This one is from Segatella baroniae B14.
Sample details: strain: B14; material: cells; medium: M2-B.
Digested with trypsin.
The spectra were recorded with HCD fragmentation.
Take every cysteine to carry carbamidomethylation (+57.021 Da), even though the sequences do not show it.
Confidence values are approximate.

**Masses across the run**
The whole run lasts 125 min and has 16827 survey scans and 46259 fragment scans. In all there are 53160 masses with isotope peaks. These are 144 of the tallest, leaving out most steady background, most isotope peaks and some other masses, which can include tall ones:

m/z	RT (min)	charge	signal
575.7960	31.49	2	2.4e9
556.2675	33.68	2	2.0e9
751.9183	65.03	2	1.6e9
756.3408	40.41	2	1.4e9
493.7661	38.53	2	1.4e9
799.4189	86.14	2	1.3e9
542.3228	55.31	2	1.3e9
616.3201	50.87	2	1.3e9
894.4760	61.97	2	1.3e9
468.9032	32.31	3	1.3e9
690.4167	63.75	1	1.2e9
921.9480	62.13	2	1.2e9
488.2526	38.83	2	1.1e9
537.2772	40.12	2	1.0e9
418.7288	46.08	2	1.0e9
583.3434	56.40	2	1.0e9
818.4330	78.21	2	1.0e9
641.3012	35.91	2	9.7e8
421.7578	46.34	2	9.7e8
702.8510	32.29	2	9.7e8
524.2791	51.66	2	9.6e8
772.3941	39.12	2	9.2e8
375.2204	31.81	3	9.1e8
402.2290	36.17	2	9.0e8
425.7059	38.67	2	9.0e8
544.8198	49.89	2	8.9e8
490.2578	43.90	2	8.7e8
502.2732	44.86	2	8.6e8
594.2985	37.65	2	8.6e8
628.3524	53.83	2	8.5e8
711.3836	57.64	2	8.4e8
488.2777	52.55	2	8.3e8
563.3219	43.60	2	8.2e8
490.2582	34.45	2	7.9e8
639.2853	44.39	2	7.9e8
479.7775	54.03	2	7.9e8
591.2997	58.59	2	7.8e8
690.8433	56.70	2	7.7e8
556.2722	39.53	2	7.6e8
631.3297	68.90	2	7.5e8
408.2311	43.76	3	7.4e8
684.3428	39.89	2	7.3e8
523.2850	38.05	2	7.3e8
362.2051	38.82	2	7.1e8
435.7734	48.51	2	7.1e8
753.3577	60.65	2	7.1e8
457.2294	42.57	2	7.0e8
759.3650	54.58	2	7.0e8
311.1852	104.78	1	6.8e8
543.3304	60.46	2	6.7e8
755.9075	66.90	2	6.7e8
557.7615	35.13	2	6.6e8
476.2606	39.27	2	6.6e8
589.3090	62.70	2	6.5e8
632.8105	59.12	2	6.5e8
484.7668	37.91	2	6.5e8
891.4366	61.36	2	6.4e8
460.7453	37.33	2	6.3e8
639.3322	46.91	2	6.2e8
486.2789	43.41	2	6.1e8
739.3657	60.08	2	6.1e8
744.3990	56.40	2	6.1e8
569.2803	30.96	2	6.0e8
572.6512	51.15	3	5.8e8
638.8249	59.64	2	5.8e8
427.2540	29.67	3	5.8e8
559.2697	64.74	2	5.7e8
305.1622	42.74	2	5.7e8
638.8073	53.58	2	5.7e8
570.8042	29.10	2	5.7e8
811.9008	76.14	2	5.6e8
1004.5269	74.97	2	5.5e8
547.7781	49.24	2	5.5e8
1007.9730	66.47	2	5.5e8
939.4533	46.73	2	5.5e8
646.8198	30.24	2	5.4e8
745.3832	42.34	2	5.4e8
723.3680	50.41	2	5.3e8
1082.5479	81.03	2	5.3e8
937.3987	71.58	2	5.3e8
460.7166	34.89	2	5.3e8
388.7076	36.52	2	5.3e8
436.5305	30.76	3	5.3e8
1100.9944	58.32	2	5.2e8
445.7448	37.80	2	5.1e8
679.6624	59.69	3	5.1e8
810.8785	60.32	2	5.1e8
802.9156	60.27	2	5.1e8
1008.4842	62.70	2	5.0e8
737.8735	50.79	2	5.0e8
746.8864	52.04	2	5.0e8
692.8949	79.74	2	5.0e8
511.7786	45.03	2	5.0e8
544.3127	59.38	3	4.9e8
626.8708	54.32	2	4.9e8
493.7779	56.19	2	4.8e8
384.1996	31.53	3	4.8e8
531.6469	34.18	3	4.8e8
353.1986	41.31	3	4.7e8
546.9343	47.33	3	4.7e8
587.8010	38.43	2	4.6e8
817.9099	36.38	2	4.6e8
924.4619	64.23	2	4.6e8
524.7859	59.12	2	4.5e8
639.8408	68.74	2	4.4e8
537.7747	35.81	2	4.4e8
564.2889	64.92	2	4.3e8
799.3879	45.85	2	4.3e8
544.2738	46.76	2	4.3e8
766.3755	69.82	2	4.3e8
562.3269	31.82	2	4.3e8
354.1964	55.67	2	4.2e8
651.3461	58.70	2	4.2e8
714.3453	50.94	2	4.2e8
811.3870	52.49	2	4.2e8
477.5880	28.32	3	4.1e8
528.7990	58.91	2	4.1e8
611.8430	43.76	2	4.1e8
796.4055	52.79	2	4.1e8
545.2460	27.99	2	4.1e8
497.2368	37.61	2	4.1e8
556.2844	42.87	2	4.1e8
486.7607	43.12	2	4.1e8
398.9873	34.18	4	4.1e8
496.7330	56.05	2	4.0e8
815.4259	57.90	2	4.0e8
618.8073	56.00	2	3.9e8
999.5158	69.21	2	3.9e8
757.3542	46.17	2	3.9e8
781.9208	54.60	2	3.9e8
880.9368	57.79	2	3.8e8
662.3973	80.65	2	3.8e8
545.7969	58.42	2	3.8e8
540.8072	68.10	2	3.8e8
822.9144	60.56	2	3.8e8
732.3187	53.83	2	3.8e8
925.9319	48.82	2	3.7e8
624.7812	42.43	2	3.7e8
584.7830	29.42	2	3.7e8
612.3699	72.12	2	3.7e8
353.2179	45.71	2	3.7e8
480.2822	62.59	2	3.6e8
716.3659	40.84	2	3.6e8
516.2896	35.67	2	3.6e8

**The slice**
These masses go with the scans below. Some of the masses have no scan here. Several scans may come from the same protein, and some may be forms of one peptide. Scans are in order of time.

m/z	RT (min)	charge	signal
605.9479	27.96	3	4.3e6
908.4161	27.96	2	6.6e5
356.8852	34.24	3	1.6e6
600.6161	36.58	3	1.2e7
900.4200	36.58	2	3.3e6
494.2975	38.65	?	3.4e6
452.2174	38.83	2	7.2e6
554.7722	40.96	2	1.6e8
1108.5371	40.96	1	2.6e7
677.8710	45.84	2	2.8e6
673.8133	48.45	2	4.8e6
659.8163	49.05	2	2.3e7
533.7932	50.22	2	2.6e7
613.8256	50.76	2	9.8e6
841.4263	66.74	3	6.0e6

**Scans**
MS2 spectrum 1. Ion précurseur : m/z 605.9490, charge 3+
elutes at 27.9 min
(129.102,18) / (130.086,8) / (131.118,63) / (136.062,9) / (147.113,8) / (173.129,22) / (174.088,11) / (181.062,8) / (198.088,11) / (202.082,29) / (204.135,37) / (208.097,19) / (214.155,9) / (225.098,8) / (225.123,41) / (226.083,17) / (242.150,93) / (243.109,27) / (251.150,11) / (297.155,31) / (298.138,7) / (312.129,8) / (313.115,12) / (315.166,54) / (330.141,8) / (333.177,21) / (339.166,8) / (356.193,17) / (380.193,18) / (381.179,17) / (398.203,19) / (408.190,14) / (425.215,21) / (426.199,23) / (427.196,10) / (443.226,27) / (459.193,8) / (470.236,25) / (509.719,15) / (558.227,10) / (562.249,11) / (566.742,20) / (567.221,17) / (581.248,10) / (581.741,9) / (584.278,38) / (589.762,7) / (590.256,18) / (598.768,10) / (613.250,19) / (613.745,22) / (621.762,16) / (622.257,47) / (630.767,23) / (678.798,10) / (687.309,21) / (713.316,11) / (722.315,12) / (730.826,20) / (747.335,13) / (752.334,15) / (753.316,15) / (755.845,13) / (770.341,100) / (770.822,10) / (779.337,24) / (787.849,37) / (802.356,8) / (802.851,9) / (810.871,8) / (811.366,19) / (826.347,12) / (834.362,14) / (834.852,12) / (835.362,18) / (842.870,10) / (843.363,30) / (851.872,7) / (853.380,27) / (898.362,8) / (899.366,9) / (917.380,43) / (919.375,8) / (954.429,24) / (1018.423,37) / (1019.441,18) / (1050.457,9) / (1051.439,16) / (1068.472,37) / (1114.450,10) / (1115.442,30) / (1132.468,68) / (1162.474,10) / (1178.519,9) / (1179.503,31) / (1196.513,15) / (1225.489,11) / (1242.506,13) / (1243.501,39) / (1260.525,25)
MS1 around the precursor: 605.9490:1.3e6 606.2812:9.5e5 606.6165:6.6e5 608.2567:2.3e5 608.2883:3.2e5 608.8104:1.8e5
Proposed peptide: IQNSIQNTM(ox)GENHEGK
Confidence in the match: very high
Source protein: Outer membrane protein beta-barrel domain-containing protein (PBR_0448, D8DUG8, Segatella baroniae)
Identified fragments: 147.113 y1, 204.135 y2, 333.177 y3, 470.236 y4, 584.278 y5, 713.316 y6, 770.341 y7, 917.380 y8, 459.193 y8^2, 1018.423 y9, 509.719 y9^2, 1132.468 y10, 566.742 y10^2, 1260.525 y11, 630.767 y11^2, 687.309 y12^2, 730.826 y13^2, 787.849 y14^2, 851.872 y15^2, 242.150 b2, 356.193 b3, 443.226 b4, 835.362 b15^2, 129.102 y1-H2O, 130.086 y1-NH3, 315.166 y3-H2O, 752.334 y7-H2O, 753.316 y7-NH3, 853.380 y8-CH4SO, 899.366 y8-H2O, 427.196 y8-CH4SO^2, 954.429 y9-CH4SO, 1068.472 y10-CH4SO, 1114.450 y10-H2O, 1115.442 y10-NH3, 558.227 y10-NH3^2, 1242.506 y11-H2O, 1243.501 y11-NH3, 598.768 y11-CH4SO^2, 621.762 y11-H2O^2, 622.257 y11-NH3^2, 678.798 y12-NH3^2, 722.315 y13-NH3^2, 755.845 y14-CH4SO^2, 779.337 y14-NH3^2, 842.870 y15-H2O^2, 843.363 y15-NH3^2, 225.123 b2-NH3, 339.166 b3-NH3, 425.215 b4-H2O, 426.199 b4-NH3, 214.155 a2, 174.088 NS-CO internal, 202.082 NS internal, 243.109 QN internal, 312.129 QNS-H2O internal, 330.141 QNS internal

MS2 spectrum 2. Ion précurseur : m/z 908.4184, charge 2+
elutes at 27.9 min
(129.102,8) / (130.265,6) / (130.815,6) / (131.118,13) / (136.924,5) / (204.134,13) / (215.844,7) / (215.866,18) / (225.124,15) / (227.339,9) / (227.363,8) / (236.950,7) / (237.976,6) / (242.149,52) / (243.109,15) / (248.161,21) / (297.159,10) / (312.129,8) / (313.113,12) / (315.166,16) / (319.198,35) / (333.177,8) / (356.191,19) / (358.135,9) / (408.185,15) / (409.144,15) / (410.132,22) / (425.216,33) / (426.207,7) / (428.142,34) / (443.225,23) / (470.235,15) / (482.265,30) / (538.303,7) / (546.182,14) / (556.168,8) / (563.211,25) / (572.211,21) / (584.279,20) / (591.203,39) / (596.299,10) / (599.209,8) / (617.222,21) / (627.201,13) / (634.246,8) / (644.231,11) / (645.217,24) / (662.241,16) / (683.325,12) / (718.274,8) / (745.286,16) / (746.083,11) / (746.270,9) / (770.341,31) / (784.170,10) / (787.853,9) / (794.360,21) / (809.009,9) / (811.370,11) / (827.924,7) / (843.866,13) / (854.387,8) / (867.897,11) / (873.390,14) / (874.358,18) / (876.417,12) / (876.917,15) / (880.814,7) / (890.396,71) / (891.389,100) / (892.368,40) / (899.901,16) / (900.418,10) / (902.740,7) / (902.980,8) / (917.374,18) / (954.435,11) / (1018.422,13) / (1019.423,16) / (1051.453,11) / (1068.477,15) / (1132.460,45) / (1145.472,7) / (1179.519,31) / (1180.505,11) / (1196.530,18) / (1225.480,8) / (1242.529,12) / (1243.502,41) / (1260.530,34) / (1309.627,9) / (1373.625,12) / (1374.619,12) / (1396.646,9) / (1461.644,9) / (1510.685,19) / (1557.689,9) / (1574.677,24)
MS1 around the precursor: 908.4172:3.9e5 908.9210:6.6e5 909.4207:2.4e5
Same neutral mass as scan 1, at another charge and at about the same time. Shared peaks include scan 1's y4, y5, y7, y8, y9, y10, y11 and y14^2.
Proposed peptide: IQNSIQNTM(ox)GENHEGK
Confidence in the match: very high
Source protein: Outer membrane protein beta-barrel domain-containing protein (PBR_0448, D8DUG8, Segatella baroniae)
Identified fragments: 204.134 y2, 333.177 y3, 470.235 y4, 584.279 y5, 770.341 y7, 917.374 y8, 1018.422 y9, 1132.460 y10, 1260.530 y11, 1373.625 y12, 1574.677 y14, 787.853 y14^2, 242.149 b2, 356.191 b3, 443.225 b4, 129.102 y1-H2O, 315.166 y3-H2O, 1068.477 y10-CH4SO, 1196.530 y11-CH4SO, 1242.529 y11-H2O, 1243.502 y11-NH3, 1396.646 y13-CH4SO, 1510.685 y14-CH4SO, 225.124 b2-NH3, 425.216 b4-H2O, 538.303 b5-H2O, 876.417 precursor-CH4SO^2, 899.901 precursor-NH3^2, 876.917 precursor-CH4SO^2 iso1, 1019.423 y9 iso1, 1374.619 y12 iso1

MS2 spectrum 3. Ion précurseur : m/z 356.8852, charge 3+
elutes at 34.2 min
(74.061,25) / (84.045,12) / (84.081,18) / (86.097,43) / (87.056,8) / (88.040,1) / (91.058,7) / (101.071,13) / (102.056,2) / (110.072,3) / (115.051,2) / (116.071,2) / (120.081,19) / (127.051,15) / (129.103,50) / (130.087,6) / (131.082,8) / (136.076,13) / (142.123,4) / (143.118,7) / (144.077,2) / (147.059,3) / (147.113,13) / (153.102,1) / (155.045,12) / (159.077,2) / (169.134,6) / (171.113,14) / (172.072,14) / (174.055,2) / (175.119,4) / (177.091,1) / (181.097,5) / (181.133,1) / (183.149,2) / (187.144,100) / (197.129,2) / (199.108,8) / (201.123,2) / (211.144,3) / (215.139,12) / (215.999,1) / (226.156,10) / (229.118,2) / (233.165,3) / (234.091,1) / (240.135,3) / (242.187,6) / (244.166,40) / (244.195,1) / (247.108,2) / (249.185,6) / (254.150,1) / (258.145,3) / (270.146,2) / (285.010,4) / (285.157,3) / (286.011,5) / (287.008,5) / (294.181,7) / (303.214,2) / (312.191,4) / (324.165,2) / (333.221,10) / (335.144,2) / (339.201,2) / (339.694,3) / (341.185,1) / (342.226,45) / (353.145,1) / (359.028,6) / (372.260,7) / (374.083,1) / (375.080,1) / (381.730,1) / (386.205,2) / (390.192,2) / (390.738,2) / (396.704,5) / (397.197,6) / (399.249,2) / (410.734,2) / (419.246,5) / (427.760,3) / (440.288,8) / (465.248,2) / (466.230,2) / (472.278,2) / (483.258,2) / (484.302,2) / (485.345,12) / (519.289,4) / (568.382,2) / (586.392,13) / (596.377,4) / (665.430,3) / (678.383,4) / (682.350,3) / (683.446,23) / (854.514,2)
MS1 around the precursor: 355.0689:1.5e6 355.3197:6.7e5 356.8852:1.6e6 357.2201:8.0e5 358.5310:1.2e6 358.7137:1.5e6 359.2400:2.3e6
Proposed peptide: TLGNPTLKPK
Confidence in the match: very high
Source protein: Outer membrane protein beta-barrel domain-containing protein (PBR_0448, D8DUG8, Segatella baroniae)
Identified fragments: 147.113 y1, 74.061 y1^2, 244.166 y2, 372.260 y3, 485.345 y4, 586.392 y5, 683.446 y6, 342.226 y6^2, 399.249 y7^2, 854.514 y8, 427.760 y8^2, 484.302 y9^2, 215.139 b2, 386.205 b4, 483.258 b5, 129.103 y1-H2O, 130.087 y1-NH3, 226.156 y2-H2O, 568.382 y5-H2O, 665.430 y6-H2O, 333.221 y6-H2O^2, 390.738 y7-NH3^2, 419.246 y8-NH3^2, 197.129 b2-H2O, 254.150 b3-H2O, 465.248 b5-H2O, 466.230 b5-NH3, 187.144 a2, 143.118 LG-CO internal, 144.077 GN-CO internal, 171.113 LG internal, 172.072 GN internal, 181.097 PT-H2O internal, 199.108 PT internal, 242.187 LK internal, 285.157 LGN internal, 294.181 PTL-H2O internal, 312.191 PTL internal, 440.288 PTLK internal, 84.081 imm(K-NH3), 86.097 imm(L/I), 87.056 imm(N)

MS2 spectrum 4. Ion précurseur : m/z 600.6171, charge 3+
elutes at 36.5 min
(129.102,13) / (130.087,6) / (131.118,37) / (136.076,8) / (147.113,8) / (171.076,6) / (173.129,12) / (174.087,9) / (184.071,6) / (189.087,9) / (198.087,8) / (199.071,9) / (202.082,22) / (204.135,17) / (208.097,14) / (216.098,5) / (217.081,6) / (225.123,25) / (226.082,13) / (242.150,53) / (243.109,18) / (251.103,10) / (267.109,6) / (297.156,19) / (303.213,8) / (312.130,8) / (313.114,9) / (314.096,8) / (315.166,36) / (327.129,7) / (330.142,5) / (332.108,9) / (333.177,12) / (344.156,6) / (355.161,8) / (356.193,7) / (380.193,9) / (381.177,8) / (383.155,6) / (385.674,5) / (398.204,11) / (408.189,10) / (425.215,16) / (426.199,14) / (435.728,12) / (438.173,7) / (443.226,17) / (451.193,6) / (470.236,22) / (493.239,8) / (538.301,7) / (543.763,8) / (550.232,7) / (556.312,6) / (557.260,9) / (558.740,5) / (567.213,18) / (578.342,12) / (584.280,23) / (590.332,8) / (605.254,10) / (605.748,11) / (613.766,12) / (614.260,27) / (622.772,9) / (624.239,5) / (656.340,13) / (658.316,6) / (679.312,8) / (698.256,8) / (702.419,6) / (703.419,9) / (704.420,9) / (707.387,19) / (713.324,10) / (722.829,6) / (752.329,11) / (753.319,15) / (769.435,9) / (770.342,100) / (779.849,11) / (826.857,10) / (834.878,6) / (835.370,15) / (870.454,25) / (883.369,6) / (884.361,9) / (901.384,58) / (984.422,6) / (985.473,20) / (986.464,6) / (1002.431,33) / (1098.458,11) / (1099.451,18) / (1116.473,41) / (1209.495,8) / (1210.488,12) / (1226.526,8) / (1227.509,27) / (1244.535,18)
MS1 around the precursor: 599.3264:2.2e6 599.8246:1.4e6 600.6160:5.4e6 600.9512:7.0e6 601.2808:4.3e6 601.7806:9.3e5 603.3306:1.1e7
Compared with scan 2, the neutral mass is about 15.99 Da lighter. Shared peaks include that scan's b2, b3, b4, y2, y3, y4, y5 and y7. Moved by the same mass, divided by the ion's charge: scan 2's y8 to 901.384, y9 to 1002.431, y10 to 1116.473, y11 to 1244.535, y14^2 to 779.849.
Proposed peptide: IQNSIQNTMGENHEGK
Confidence in the match: very high
Source protein: Outer membrane protein beta-barrel domain-containing protein (PBR_0448, D8DUG8, Segatella baroniae)
Identified fragments: 147.113 y1, 204.135 y2, 333.177 y3, 470.236 y4, 584.280 y5, 713.324 y6, 770.342 y7, 385.674 y7^2, 901.384 y8, 451.193 y8^2, 1002.431 y9, 1116.473 y10, 558.740 y10^2, 1244.535 y11, 622.772 y11^2, 679.312 y12^2, 722.829 y13^2, 779.849 y14^2, 242.150 b2, 356.193 b3, 443.226 b4, 556.312 b5, 129.102 y1-H2O, 130.087 y1-NH3, 315.166 y3-H2O, 752.329 y7-H2O, 753.319 y7-NH3, 883.369 y8-H2O, 884.361 y8-NH3, 984.422 y9-H2O, 1098.458 y10-H2O, 1099.451 y10-NH3, 550.232 y10-NH3^2, 1226.526 y11-H2O, 1227.509 y11-NH3, 613.766 y11-H2O^2, 614.260 y11-NH3^2, 834.878 y15-H2O^2, 835.370 y15-NH3^2, 225.123 b2-NH3, 425.215 b4-H2O, 426.199 b4-NH3, 538.301 b5-H2O, 174.087 NS-CO internal, 184.071 NS-H2O internal, 198.087 NT-H2O internal, 202.082 NS internal, 216.098 NT internal, 243.109 QN internal, 267.109 HE internal, 312.130 QNS-H2O internal, 330.142 QNS internal, 344.156 QNT internal, 438.173 GENH internal

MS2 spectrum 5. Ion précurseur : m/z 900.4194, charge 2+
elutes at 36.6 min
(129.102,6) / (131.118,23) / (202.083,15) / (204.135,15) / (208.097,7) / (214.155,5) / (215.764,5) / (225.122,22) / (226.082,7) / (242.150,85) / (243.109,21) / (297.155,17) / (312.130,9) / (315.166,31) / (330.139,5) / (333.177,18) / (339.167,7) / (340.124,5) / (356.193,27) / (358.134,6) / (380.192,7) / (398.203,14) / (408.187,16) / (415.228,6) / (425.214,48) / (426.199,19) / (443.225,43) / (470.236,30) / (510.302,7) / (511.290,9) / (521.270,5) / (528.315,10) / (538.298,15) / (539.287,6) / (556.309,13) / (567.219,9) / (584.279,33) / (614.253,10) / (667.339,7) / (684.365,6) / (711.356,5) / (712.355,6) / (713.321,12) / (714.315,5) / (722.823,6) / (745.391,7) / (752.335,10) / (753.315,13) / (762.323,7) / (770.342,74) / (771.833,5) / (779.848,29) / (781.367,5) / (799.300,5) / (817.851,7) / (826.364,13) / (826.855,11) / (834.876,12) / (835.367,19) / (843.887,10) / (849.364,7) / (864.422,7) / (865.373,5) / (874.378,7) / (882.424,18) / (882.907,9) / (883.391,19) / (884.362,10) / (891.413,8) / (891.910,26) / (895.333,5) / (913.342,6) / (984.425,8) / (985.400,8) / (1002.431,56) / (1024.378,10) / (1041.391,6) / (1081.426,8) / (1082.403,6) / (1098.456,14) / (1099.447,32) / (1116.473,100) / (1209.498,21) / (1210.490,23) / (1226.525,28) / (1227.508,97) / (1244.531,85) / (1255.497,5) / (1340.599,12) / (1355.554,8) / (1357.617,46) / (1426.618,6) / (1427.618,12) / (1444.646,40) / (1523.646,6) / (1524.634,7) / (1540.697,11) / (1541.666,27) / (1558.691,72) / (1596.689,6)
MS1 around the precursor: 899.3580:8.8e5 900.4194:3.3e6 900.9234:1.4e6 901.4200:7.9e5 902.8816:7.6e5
Same neutral mass as scan 4, at another charge and at about the same time. Shared peaks include scan 4's y5, y6, y7, y9, y10, y11, y13^2 and y14^2.
Proposed peptide: IQNSIQNTMGENHEGK
Confidence in the match: very high
Source protein: Outer membrane protein beta-barrel domain-containing protein (PBR_0448, D8DUG8, Segatella baroniae)
Identified fragments: 204.135 y2, 333.177 y3, 470.236 y4, 584.279 y5, 713.321 y6, 770.342 y7, 1002.431 y9, 1116.473 y10, 1244.531 y11, 1357.617 y12, 1444.646 y13, 722.823 y13^2, 1558.691 y14, 779.848 y14^2, 242.150 b2, 356.193 b3, 443.225 b4, 556.309 b5, 684.365 b6, 129.102 y1-H2O, 315.166 y3-H2O, 752.335 y7-H2O, 753.315 y7-NH3, 884.362 y8-NH3, 984.425 y9-H2O, 985.400 y9-NH3, 1098.456 y10-H2O, 1099.447 y10-NH3, 1226.525 y11-H2O, 1227.508 y11-NH3, 614.253 y11-NH3^2, 1340.599 y12-NH3, 1427.618 y13-NH3, 714.315 y13-NH3^2, 1541.666 y14-NH3, 834.876 y15-H2O^2, 835.367 y15-NH3^2, 225.122 b2-NH3, 339.167 b3-NH3, 425.214 b4-H2O, 426.199 b4-NH3, 538.298 b5-H2O, 539.287 b5-NH3, 667.339 b6-NH3, 882.424 b8-NH3, 214.155 a2, 415.228 a4, 528.315 a5, 891.413 precursor-H2O^2, 891.910 precursor-NH3^2, 202.083 NS internal, 243.109 QN internal, 312.130 QNS-H2O internal, 330.139 QNS internal

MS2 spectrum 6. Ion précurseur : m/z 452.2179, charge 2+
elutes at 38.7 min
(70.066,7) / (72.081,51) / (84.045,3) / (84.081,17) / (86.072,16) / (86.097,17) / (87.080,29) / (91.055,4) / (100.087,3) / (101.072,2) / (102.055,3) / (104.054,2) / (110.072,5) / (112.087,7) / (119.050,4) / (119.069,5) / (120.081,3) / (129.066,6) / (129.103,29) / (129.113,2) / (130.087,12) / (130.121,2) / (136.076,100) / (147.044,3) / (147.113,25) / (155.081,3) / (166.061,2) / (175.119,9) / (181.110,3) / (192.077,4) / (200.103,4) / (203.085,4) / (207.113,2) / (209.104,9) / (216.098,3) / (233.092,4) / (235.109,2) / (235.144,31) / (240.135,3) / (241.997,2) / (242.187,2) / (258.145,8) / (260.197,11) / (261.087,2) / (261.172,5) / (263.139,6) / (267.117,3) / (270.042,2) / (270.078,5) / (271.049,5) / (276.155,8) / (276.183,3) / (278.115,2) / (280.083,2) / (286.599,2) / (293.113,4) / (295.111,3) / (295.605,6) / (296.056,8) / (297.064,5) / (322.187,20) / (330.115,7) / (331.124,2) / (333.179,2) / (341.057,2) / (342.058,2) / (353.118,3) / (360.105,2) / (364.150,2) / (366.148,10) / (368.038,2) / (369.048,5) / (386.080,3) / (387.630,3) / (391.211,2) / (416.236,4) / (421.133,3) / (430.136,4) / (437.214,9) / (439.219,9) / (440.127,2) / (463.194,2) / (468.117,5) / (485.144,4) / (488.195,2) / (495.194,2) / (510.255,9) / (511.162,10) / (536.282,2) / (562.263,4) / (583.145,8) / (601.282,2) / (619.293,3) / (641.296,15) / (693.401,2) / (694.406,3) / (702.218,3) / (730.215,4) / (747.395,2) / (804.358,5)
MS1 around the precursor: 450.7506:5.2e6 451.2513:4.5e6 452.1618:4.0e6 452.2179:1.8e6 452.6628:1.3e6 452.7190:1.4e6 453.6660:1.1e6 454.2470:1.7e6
Proposed peptide: VYMAYEK
Confidence in the match: very high
Source protein: Outer membrane protein beta-barrel domain-containing protein (PBR_0448, D8DUG8, Segatella baroniae)
Identified fragments: 147.113 y1, 276.155 y2, 439.219 y3, 510.255 y4, 641.296 y5, 804.358 y6, 263.139 b2, 129.103 y1-H2O, 130.087 y1-NH3, 258.145 y2-H2O, 235.144 a2, 364.150 AYE internal, 366.148 YMA internal, 495.194 MAYE internal, 72.081 imm(V), 84.045 imm(E-H2O), 84.081 imm(K-NH3), 102.055 imm(E), 104.054 imm(M), 136.076 imm(Y)

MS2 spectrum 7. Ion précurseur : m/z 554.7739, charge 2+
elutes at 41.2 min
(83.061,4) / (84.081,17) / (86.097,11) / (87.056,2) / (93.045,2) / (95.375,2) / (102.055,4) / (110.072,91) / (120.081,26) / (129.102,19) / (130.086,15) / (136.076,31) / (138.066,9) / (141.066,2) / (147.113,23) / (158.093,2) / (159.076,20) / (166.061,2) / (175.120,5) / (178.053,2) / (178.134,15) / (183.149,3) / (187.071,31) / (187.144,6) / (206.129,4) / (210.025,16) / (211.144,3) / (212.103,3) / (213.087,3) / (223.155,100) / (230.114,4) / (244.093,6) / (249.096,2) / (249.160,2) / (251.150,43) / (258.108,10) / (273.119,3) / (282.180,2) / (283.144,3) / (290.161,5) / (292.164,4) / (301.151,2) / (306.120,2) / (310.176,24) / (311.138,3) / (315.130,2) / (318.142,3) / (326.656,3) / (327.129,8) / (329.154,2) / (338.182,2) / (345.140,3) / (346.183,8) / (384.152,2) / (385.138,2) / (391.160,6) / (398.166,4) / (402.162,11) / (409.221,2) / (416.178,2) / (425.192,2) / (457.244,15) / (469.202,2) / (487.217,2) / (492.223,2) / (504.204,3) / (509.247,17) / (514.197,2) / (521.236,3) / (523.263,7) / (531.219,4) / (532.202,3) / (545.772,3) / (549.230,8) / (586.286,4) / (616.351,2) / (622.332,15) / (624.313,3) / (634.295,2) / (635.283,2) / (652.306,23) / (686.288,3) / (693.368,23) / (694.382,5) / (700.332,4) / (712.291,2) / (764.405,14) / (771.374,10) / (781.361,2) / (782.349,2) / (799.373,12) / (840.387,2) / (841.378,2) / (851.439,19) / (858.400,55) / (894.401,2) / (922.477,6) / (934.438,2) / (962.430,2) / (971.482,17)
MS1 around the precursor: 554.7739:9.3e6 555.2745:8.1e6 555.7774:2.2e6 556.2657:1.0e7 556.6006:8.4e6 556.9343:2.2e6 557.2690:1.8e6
Proposed peptide: HISANEFYK
Confidence in the match: very high
Source protein: Outer membrane protein beta-barrel domain-containing protein (PBR_0448, D8DUG8, Segatella baroniae)
Identified fragments: 147.113 y1, 310.176 y2, 457.244 y3, 586.286 y4, 700.332 y5, 771.374 y6, 858.400 y7, 971.482 y8, 251.150 b2, 338.182 b3, 409.221 b4, 523.263 b5, 652.306 b6, 326.656 b6^2, 799.373 b7, 962.430 b8, 129.102 y1-H2O, 130.086 y1-NH3, 292.164 y2-H2O, 840.387 y7-H2O, 841.378 y7-NH3, 634.295 b6-H2O, 635.283 b6-NH3, 318.142 b6-NH3^2, 781.361 b7-H2O, 782.349 b7-NH3, 223.155 a2, 624.313 a6, 934.438 a8, 545.772 precursor-H2O^2, 141.066 SA-H2O internal, 159.076 SA internal, 244.093 NE internal, 273.119 SAN internal, 283.144 FY-CO internal, 311.138 FY internal, 315.130 ANE internal, 391.160 NEF internal, 402.162 SANE internal, 84.081 imm(K-NH3), 86.097 imm(L/I), 87.056 imm(N), 102.055 imm(E), 110.072 imm(H), 120.081 imm(F), 136.076 imm(Y)
Probable co-eluting peptide: DAASAALYGNR/2 at m/z 554.77, with 175.120 y1, 187.071 b2, 258.108 b3, 345.140 b4, 346.183 y3, 416.178 b5, 487.217 b6, 509.247 y4, 622.332 y5, 693.368 y6, 764.405 y7, 851.439 y8, 922.477 y9

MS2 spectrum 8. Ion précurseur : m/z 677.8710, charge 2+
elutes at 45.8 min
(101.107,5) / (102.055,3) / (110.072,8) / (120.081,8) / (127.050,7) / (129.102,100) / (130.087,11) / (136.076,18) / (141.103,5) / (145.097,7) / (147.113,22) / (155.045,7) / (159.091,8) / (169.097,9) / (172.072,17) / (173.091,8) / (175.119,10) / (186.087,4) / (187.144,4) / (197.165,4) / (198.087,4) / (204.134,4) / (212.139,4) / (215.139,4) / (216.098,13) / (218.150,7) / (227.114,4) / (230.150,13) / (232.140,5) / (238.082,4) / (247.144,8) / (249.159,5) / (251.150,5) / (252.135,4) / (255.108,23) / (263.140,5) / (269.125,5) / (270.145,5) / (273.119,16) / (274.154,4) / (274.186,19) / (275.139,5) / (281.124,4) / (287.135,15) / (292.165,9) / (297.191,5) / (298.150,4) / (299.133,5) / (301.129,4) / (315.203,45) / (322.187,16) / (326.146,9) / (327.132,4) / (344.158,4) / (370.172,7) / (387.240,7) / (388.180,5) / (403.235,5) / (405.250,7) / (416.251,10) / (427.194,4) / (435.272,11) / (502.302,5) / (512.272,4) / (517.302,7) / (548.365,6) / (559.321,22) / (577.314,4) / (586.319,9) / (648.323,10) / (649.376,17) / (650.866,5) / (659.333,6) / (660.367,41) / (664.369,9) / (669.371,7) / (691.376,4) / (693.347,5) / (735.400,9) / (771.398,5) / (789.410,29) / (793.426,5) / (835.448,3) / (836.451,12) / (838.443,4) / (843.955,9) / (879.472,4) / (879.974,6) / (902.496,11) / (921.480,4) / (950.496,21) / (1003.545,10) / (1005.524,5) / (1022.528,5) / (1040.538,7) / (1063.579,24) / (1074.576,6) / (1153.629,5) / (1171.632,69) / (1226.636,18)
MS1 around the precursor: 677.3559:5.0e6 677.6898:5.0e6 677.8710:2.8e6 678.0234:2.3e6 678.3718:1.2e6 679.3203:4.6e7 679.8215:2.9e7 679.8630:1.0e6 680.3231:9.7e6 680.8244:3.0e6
Proposed peptide: KYINTAFTTPAK
Confidence in the match: very high
Source protein: Outer membrane protein beta-barrel domain-containing protein (PBR_0448, D8DUG8, Segatella baroniae)
Identified fragments: 147.113 y1, 218.150 y2, 315.203 y3, 416.251 y4, 517.302 y5, 664.369 y6, 735.400 y7, 836.451 y8, 950.496 y9, 1063.579 y10, 1226.636 y11, 292.165 b2, 405.250 b3, 691.376 b6, 838.443 b7, 1040.538 b9, 129.102 y1-H2O, 130.087 y1-NH3, 297.191 y3-H2O, 274.154 b2-H2O, 275.139 b2-NH3, 387.240 b3-H2O, 921.480 b8-H2O, 1022.528 b9-H2O, 101.107 a1, 252.135 TPA-H2O internal, 269.125 NTA-H2O internal, 270.145 TPA internal, 287.135 NTA internal, 120.081 imm(F), 136.076 imm(Y)
Probable co-eluting peptide: GNTATNATKPATLETGVEVR/3 at m/z 677.36, with 172.072 b2, 175.119 y1, 273.119 b3, 274.186 y2, 344.158 b4, 502.302 y4, 559.321 y5, 660.367 y6, 789.410 y7, 902.496 y8, 1003.545 y9, 1074.576 y10, 1171.632 y11

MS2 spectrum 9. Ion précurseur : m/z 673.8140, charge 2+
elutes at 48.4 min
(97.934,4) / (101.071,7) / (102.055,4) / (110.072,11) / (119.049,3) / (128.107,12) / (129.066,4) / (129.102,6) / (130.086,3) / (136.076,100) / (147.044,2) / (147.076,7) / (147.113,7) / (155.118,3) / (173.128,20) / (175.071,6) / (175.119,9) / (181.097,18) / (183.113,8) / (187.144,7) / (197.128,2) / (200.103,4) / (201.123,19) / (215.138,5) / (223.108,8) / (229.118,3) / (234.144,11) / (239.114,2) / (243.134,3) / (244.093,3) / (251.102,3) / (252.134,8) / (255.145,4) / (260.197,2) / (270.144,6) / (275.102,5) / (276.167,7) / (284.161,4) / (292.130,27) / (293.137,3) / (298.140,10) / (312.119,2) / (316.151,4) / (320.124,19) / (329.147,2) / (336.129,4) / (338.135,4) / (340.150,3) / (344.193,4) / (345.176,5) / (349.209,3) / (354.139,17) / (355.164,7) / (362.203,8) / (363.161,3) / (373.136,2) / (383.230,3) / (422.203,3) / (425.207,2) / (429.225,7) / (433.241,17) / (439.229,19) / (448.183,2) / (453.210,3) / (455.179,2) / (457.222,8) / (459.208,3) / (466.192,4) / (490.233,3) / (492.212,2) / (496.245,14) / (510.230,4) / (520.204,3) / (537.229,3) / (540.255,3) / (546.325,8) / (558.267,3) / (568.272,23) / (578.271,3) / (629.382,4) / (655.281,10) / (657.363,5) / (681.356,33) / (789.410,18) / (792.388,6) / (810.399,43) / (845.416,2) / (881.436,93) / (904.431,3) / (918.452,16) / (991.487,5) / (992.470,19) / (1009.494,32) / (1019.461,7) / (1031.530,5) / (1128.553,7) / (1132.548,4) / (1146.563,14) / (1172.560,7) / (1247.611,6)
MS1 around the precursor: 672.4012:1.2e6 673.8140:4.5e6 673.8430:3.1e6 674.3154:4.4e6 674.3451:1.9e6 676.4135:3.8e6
Proposed peptide: SSYQAELEYTR
Confidence in the match: very high
Source protein: Outer membrane protein beta-barrel domain-containing protein (PBR_0448, D8DUG8, Segatella baroniae)
Identified fragments: 175.119 y1, 276.167 y2, 439.229 y3, 568.272 y4, 681.356 y5, 810.399 y6, 881.436 y7, 1009.494 y8, 1172.560 y9, 175.071 b2, 338.135 b3, 466.192 b4, 537.229 b5, 422.203 y3-NH3, 792.388 y6-H2O, 991.487 y8-H2O, 992.470 y8-NH3, 496.245 y8-H2O^2, 578.271 y9-NH3^2, 320.124 b3-H2O, 448.183 b4-H2O, 520.204 b5-NH3, 147.076 a2, 200.103 QA internal, 215.138 EL-CO internal, 223.108 SY-CO internal, 243.134 EL internal, 251.102 SY internal, 292.130 YQ internal, 329.147 QAE internal, 492.212 YQAE internal, 101.071 imm(Q), 102.055 imm(E), 136.076 imm(Y)

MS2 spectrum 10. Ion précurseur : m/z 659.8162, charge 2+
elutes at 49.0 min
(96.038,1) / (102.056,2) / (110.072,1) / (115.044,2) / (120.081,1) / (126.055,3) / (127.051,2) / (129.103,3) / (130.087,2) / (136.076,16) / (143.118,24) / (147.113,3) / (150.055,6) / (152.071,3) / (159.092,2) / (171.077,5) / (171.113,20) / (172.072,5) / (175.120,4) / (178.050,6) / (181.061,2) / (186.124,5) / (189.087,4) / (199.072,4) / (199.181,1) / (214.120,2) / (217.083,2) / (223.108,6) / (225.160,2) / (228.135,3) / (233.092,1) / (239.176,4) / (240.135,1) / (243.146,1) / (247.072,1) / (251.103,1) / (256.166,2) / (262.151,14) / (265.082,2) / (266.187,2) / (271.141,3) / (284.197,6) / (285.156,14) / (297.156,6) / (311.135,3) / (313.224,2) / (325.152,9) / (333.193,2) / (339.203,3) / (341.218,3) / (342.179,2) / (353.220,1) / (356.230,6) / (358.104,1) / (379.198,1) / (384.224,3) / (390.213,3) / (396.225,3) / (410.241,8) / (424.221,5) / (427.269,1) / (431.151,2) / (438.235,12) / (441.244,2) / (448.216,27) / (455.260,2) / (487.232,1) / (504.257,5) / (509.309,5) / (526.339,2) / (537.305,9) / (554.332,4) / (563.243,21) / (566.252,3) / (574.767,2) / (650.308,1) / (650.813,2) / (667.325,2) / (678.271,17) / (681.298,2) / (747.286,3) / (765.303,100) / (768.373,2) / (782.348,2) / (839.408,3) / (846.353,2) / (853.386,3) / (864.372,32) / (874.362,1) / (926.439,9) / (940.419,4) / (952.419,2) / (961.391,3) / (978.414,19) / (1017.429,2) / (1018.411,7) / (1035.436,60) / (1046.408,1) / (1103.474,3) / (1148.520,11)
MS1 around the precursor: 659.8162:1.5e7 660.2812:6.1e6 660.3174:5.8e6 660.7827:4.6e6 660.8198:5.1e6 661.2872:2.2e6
Proposed peptide: GLLGNVSDDGESR
Confidence in the match: very high
Source protein: Outer membrane protein beta-barrel domain-containing protein (PBR_0448, D8DUG8, Segatella baroniae)
Identified fragments: 175.120 y1, 262.151 y2, 448.216 y4, 563.243 y5, 678.271 y6, 765.303 y7, 864.372 y8, 978.414 y9, 1035.436 y10, 1148.520 y11, 574.767 y11^2, 171.113 b2, 284.197 b3, 341.218 b4, 455.260 b5, 554.332 b6, 747.286 y7-H2O, 846.353 y8-H2O, 961.391 y9-NH3, 1017.429 y10-H2O, 1018.411 y10-NH3, 566.252 y11-NH3^2, 266.187 b3-H2O, 438.235 b5-NH3, 537.305 b6-NH3, 143.118 a2, 313.224 a4, 427.269 a5, 526.339 a6, 650.813 precursor-H2O^2, 172.072 GN internal, 186.124 NV-CO internal, 189.087 ES-CO internal, 199.072 ES-H2O internal, 214.120 NV internal, 217.083 ES internal, 271.141 GNV internal, 285.156 LGN internal, 384.224 LGNV internal, 102.056 imm(E)

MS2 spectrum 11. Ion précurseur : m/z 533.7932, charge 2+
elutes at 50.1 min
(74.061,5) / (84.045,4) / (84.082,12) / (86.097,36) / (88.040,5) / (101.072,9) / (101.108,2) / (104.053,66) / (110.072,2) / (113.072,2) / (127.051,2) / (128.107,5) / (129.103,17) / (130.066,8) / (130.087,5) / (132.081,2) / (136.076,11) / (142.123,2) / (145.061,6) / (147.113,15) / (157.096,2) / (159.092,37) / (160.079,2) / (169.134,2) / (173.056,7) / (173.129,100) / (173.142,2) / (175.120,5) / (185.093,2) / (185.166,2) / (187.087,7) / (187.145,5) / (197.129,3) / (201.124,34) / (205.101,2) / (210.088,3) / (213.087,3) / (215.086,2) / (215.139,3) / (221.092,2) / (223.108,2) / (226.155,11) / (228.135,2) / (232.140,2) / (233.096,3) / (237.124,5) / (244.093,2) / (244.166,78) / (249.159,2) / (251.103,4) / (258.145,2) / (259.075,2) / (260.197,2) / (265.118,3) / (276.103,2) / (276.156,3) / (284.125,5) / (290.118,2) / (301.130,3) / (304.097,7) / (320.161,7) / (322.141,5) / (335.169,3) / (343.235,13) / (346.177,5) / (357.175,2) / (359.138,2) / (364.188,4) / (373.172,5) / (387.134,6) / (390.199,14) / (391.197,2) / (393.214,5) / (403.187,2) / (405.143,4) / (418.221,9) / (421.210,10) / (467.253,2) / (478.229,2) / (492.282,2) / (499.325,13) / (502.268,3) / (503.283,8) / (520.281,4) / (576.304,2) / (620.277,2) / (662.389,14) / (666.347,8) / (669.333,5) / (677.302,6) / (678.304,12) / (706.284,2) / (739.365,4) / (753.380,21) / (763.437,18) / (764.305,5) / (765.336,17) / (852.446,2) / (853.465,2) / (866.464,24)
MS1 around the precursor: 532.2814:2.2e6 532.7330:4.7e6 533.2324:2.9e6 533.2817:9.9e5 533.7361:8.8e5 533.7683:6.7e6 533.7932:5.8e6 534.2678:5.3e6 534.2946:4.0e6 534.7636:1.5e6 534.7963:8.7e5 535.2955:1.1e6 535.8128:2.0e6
Proposed peptide: TVISYINEK
Confidence in the match: very high
Source protein: Outer membrane protein beta-barrel domain-containing protein (PBR_0448, D8DUG8, Segatella baroniae)
Identified fragments: 147.113 y1, 276.156 y2, 390.199 y3, 503.283 y4, 666.347 y5, 753.380 y6, 866.464 y7, 201.124 b2, 129.103 y1-H2O, 130.087 y1-NH3, 258.145 y2-H2O, 373.172 y3-NH3, 74.061 a1, 173.129 a2, 346.177 ISY-H2O internal, 357.175 INE internal, 364.188 ISY internal, 391.197 YIN internal, 478.229 SYIN internal, 84.045 imm(E-H2O), 84.082 imm(K-NH3), 86.097 imm(L/I), 101.108 imm(K), 136.076 imm(Y)
Probable co-eluting peptide: DGMTYGVVPK/2 at m/z 533.77, with 173.056 b2, 244.166 y2, 304.097 b3, 343.235 y3, 405.143 b4, 499.325 y5, 662.389 y6, 763.437 y7

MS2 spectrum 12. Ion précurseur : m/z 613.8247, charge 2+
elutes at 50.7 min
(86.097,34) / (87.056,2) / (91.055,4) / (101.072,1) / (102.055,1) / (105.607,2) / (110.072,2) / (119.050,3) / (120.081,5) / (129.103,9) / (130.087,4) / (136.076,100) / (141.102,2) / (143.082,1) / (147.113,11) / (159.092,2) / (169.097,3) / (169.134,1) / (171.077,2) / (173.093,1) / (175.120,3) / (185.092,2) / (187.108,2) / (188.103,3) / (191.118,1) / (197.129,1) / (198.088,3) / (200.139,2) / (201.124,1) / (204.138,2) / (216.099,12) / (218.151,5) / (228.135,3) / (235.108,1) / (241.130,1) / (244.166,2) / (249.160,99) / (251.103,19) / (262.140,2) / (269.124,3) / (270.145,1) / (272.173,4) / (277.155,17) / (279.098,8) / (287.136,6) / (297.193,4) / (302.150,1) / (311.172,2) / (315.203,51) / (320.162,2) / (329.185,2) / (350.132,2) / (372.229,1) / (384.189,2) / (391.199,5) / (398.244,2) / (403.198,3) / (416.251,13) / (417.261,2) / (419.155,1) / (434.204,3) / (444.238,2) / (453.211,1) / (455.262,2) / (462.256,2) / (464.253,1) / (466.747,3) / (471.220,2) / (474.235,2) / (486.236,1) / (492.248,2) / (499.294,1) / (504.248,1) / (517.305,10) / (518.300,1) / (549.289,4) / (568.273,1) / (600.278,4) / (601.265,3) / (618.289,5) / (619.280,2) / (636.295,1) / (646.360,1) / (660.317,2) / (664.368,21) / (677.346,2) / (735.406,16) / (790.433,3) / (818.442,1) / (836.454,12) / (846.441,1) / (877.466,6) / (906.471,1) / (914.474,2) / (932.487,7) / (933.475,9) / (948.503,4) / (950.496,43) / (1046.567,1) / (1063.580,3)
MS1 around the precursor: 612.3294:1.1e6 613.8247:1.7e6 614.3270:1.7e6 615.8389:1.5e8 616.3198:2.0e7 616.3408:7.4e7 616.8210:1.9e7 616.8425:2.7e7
Against scan 8, this peptide measures about 128.09 Da lighter. The peaks in common include that scan's y3, y4, y5, y6, y7, y8, y9 and y10. Shifted by that mass: scan 8's b3 to 277.155 (b2 here).
Proposed peptide: YINTAFTTPAK
Confidence in the match: very high
Source protein: Outer membrane protein beta-barrel domain-containing protein (PBR_0448, D8DUG8, Segatella baroniae)
Identified fragments: 147.113 y1, 218.151 y2, 315.203 y3, 416.251 y4, 517.305 y5, 664.368 y6, 735.406 y7, 836.454 y8, 950.496 y9, 1063.580 y10, 277.155 b2, 391.199 b3, 492.248 b4, 129.103 y1-H2O, 130.087 y1-NH3, 200.139 y2-H2O, 201.124 y2-NH3, 297.193 y3-H2O, 398.244 y4-H2O, 499.294 y5-H2O, 646.360 y6-H2O, 818.442 y8-H2O, 932.487 y9-H2O, 933.475 y9-NH3, 466.747 y9-H2O^2, 474.235 b4-H2O, 249.160 a2, 464.253 a4, 141.102 PA-CO internal, 169.097 PA internal, 173.093 TA internal, 188.103 NT-CO internal, 198.088 NT-H2O internal, 216.099 NT internal, 228.135 IN internal, 269.124 NTA-H2O internal, 270.145 TPA internal, 287.136 NTA internal, 302.150 TAF-H2O internal, 311.172 INT-H2O internal, 320.162 TAF internal, 329.185 INT internal, 434.204 NTAF internal, 86.097 imm(L/I), 87.056 imm(N), 120.081 imm(F), 136.076 imm(Y)

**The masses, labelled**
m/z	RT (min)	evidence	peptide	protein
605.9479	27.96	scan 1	IQNSIQNTM(ox)GENHEGK	Outer membrane protein beta-barrel domain-containing protein (D8DUG8)
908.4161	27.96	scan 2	IQNSIQNTM(ox)GENHEGK	Outer membrane protein beta-barrel domain-containing protein (D8DUG8)
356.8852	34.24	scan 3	TLGNPTLKPK	Outer membrane protein beta-barrel domain-containing protein (D8DUG8)
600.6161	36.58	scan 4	IQNSIQNTMGENHEGK	Outer membrane protein beta-barrel domain-containing protein (D8DUG8)
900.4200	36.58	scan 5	IQNSIQNTMGENHEGK	Outer membrane protein beta-barrel domain-containing protein (D8DUG8)
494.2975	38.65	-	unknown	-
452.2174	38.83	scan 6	VYMAYEK	Outer membrane protein beta-barrel domain-containing protein (D8DUG8)
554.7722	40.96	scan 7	HISANEFYK	Outer membrane protein beta-barrel domain-containing protein (D8DUG8)
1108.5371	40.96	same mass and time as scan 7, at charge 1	HISANEFYK	Outer membrane protein beta-barrel domain-containing protein (D8DUG8)
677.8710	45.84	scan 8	KYINTAFTTPAK	Outer membrane protein beta-barrel domain-containing protein (D8DUG8)
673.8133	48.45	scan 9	SSYQAELEYTR	Outer membrane protein beta-barrel domain-containing protein (D8DUG8)
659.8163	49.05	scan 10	GLLGNVSDDGESR	Outer membrane protein beta-barrel domain-containing protein (D8DUG8)
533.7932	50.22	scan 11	TVISYINEK	Outer membrane protein beta-barrel domain-containing protein (D8DUG8)
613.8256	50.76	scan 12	YINTAFTTPAK	Outer membrane protein beta-barrel domain-containing protein (D8DUG8)
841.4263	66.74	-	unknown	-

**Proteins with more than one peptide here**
- Scans 1, 2, 3, 4, 5, 6, 7, 8, 9, 10, 11 and 12: 9 peptides of Outer membrane protein beta-barrel domain-containing protein (PBR_0448, D8DUG8, Segatella baroniae). These scans cover residues 267-278, 349-355, 391-401, 422-434, 525-534, 561-585 and 616-624 of its 745 residues.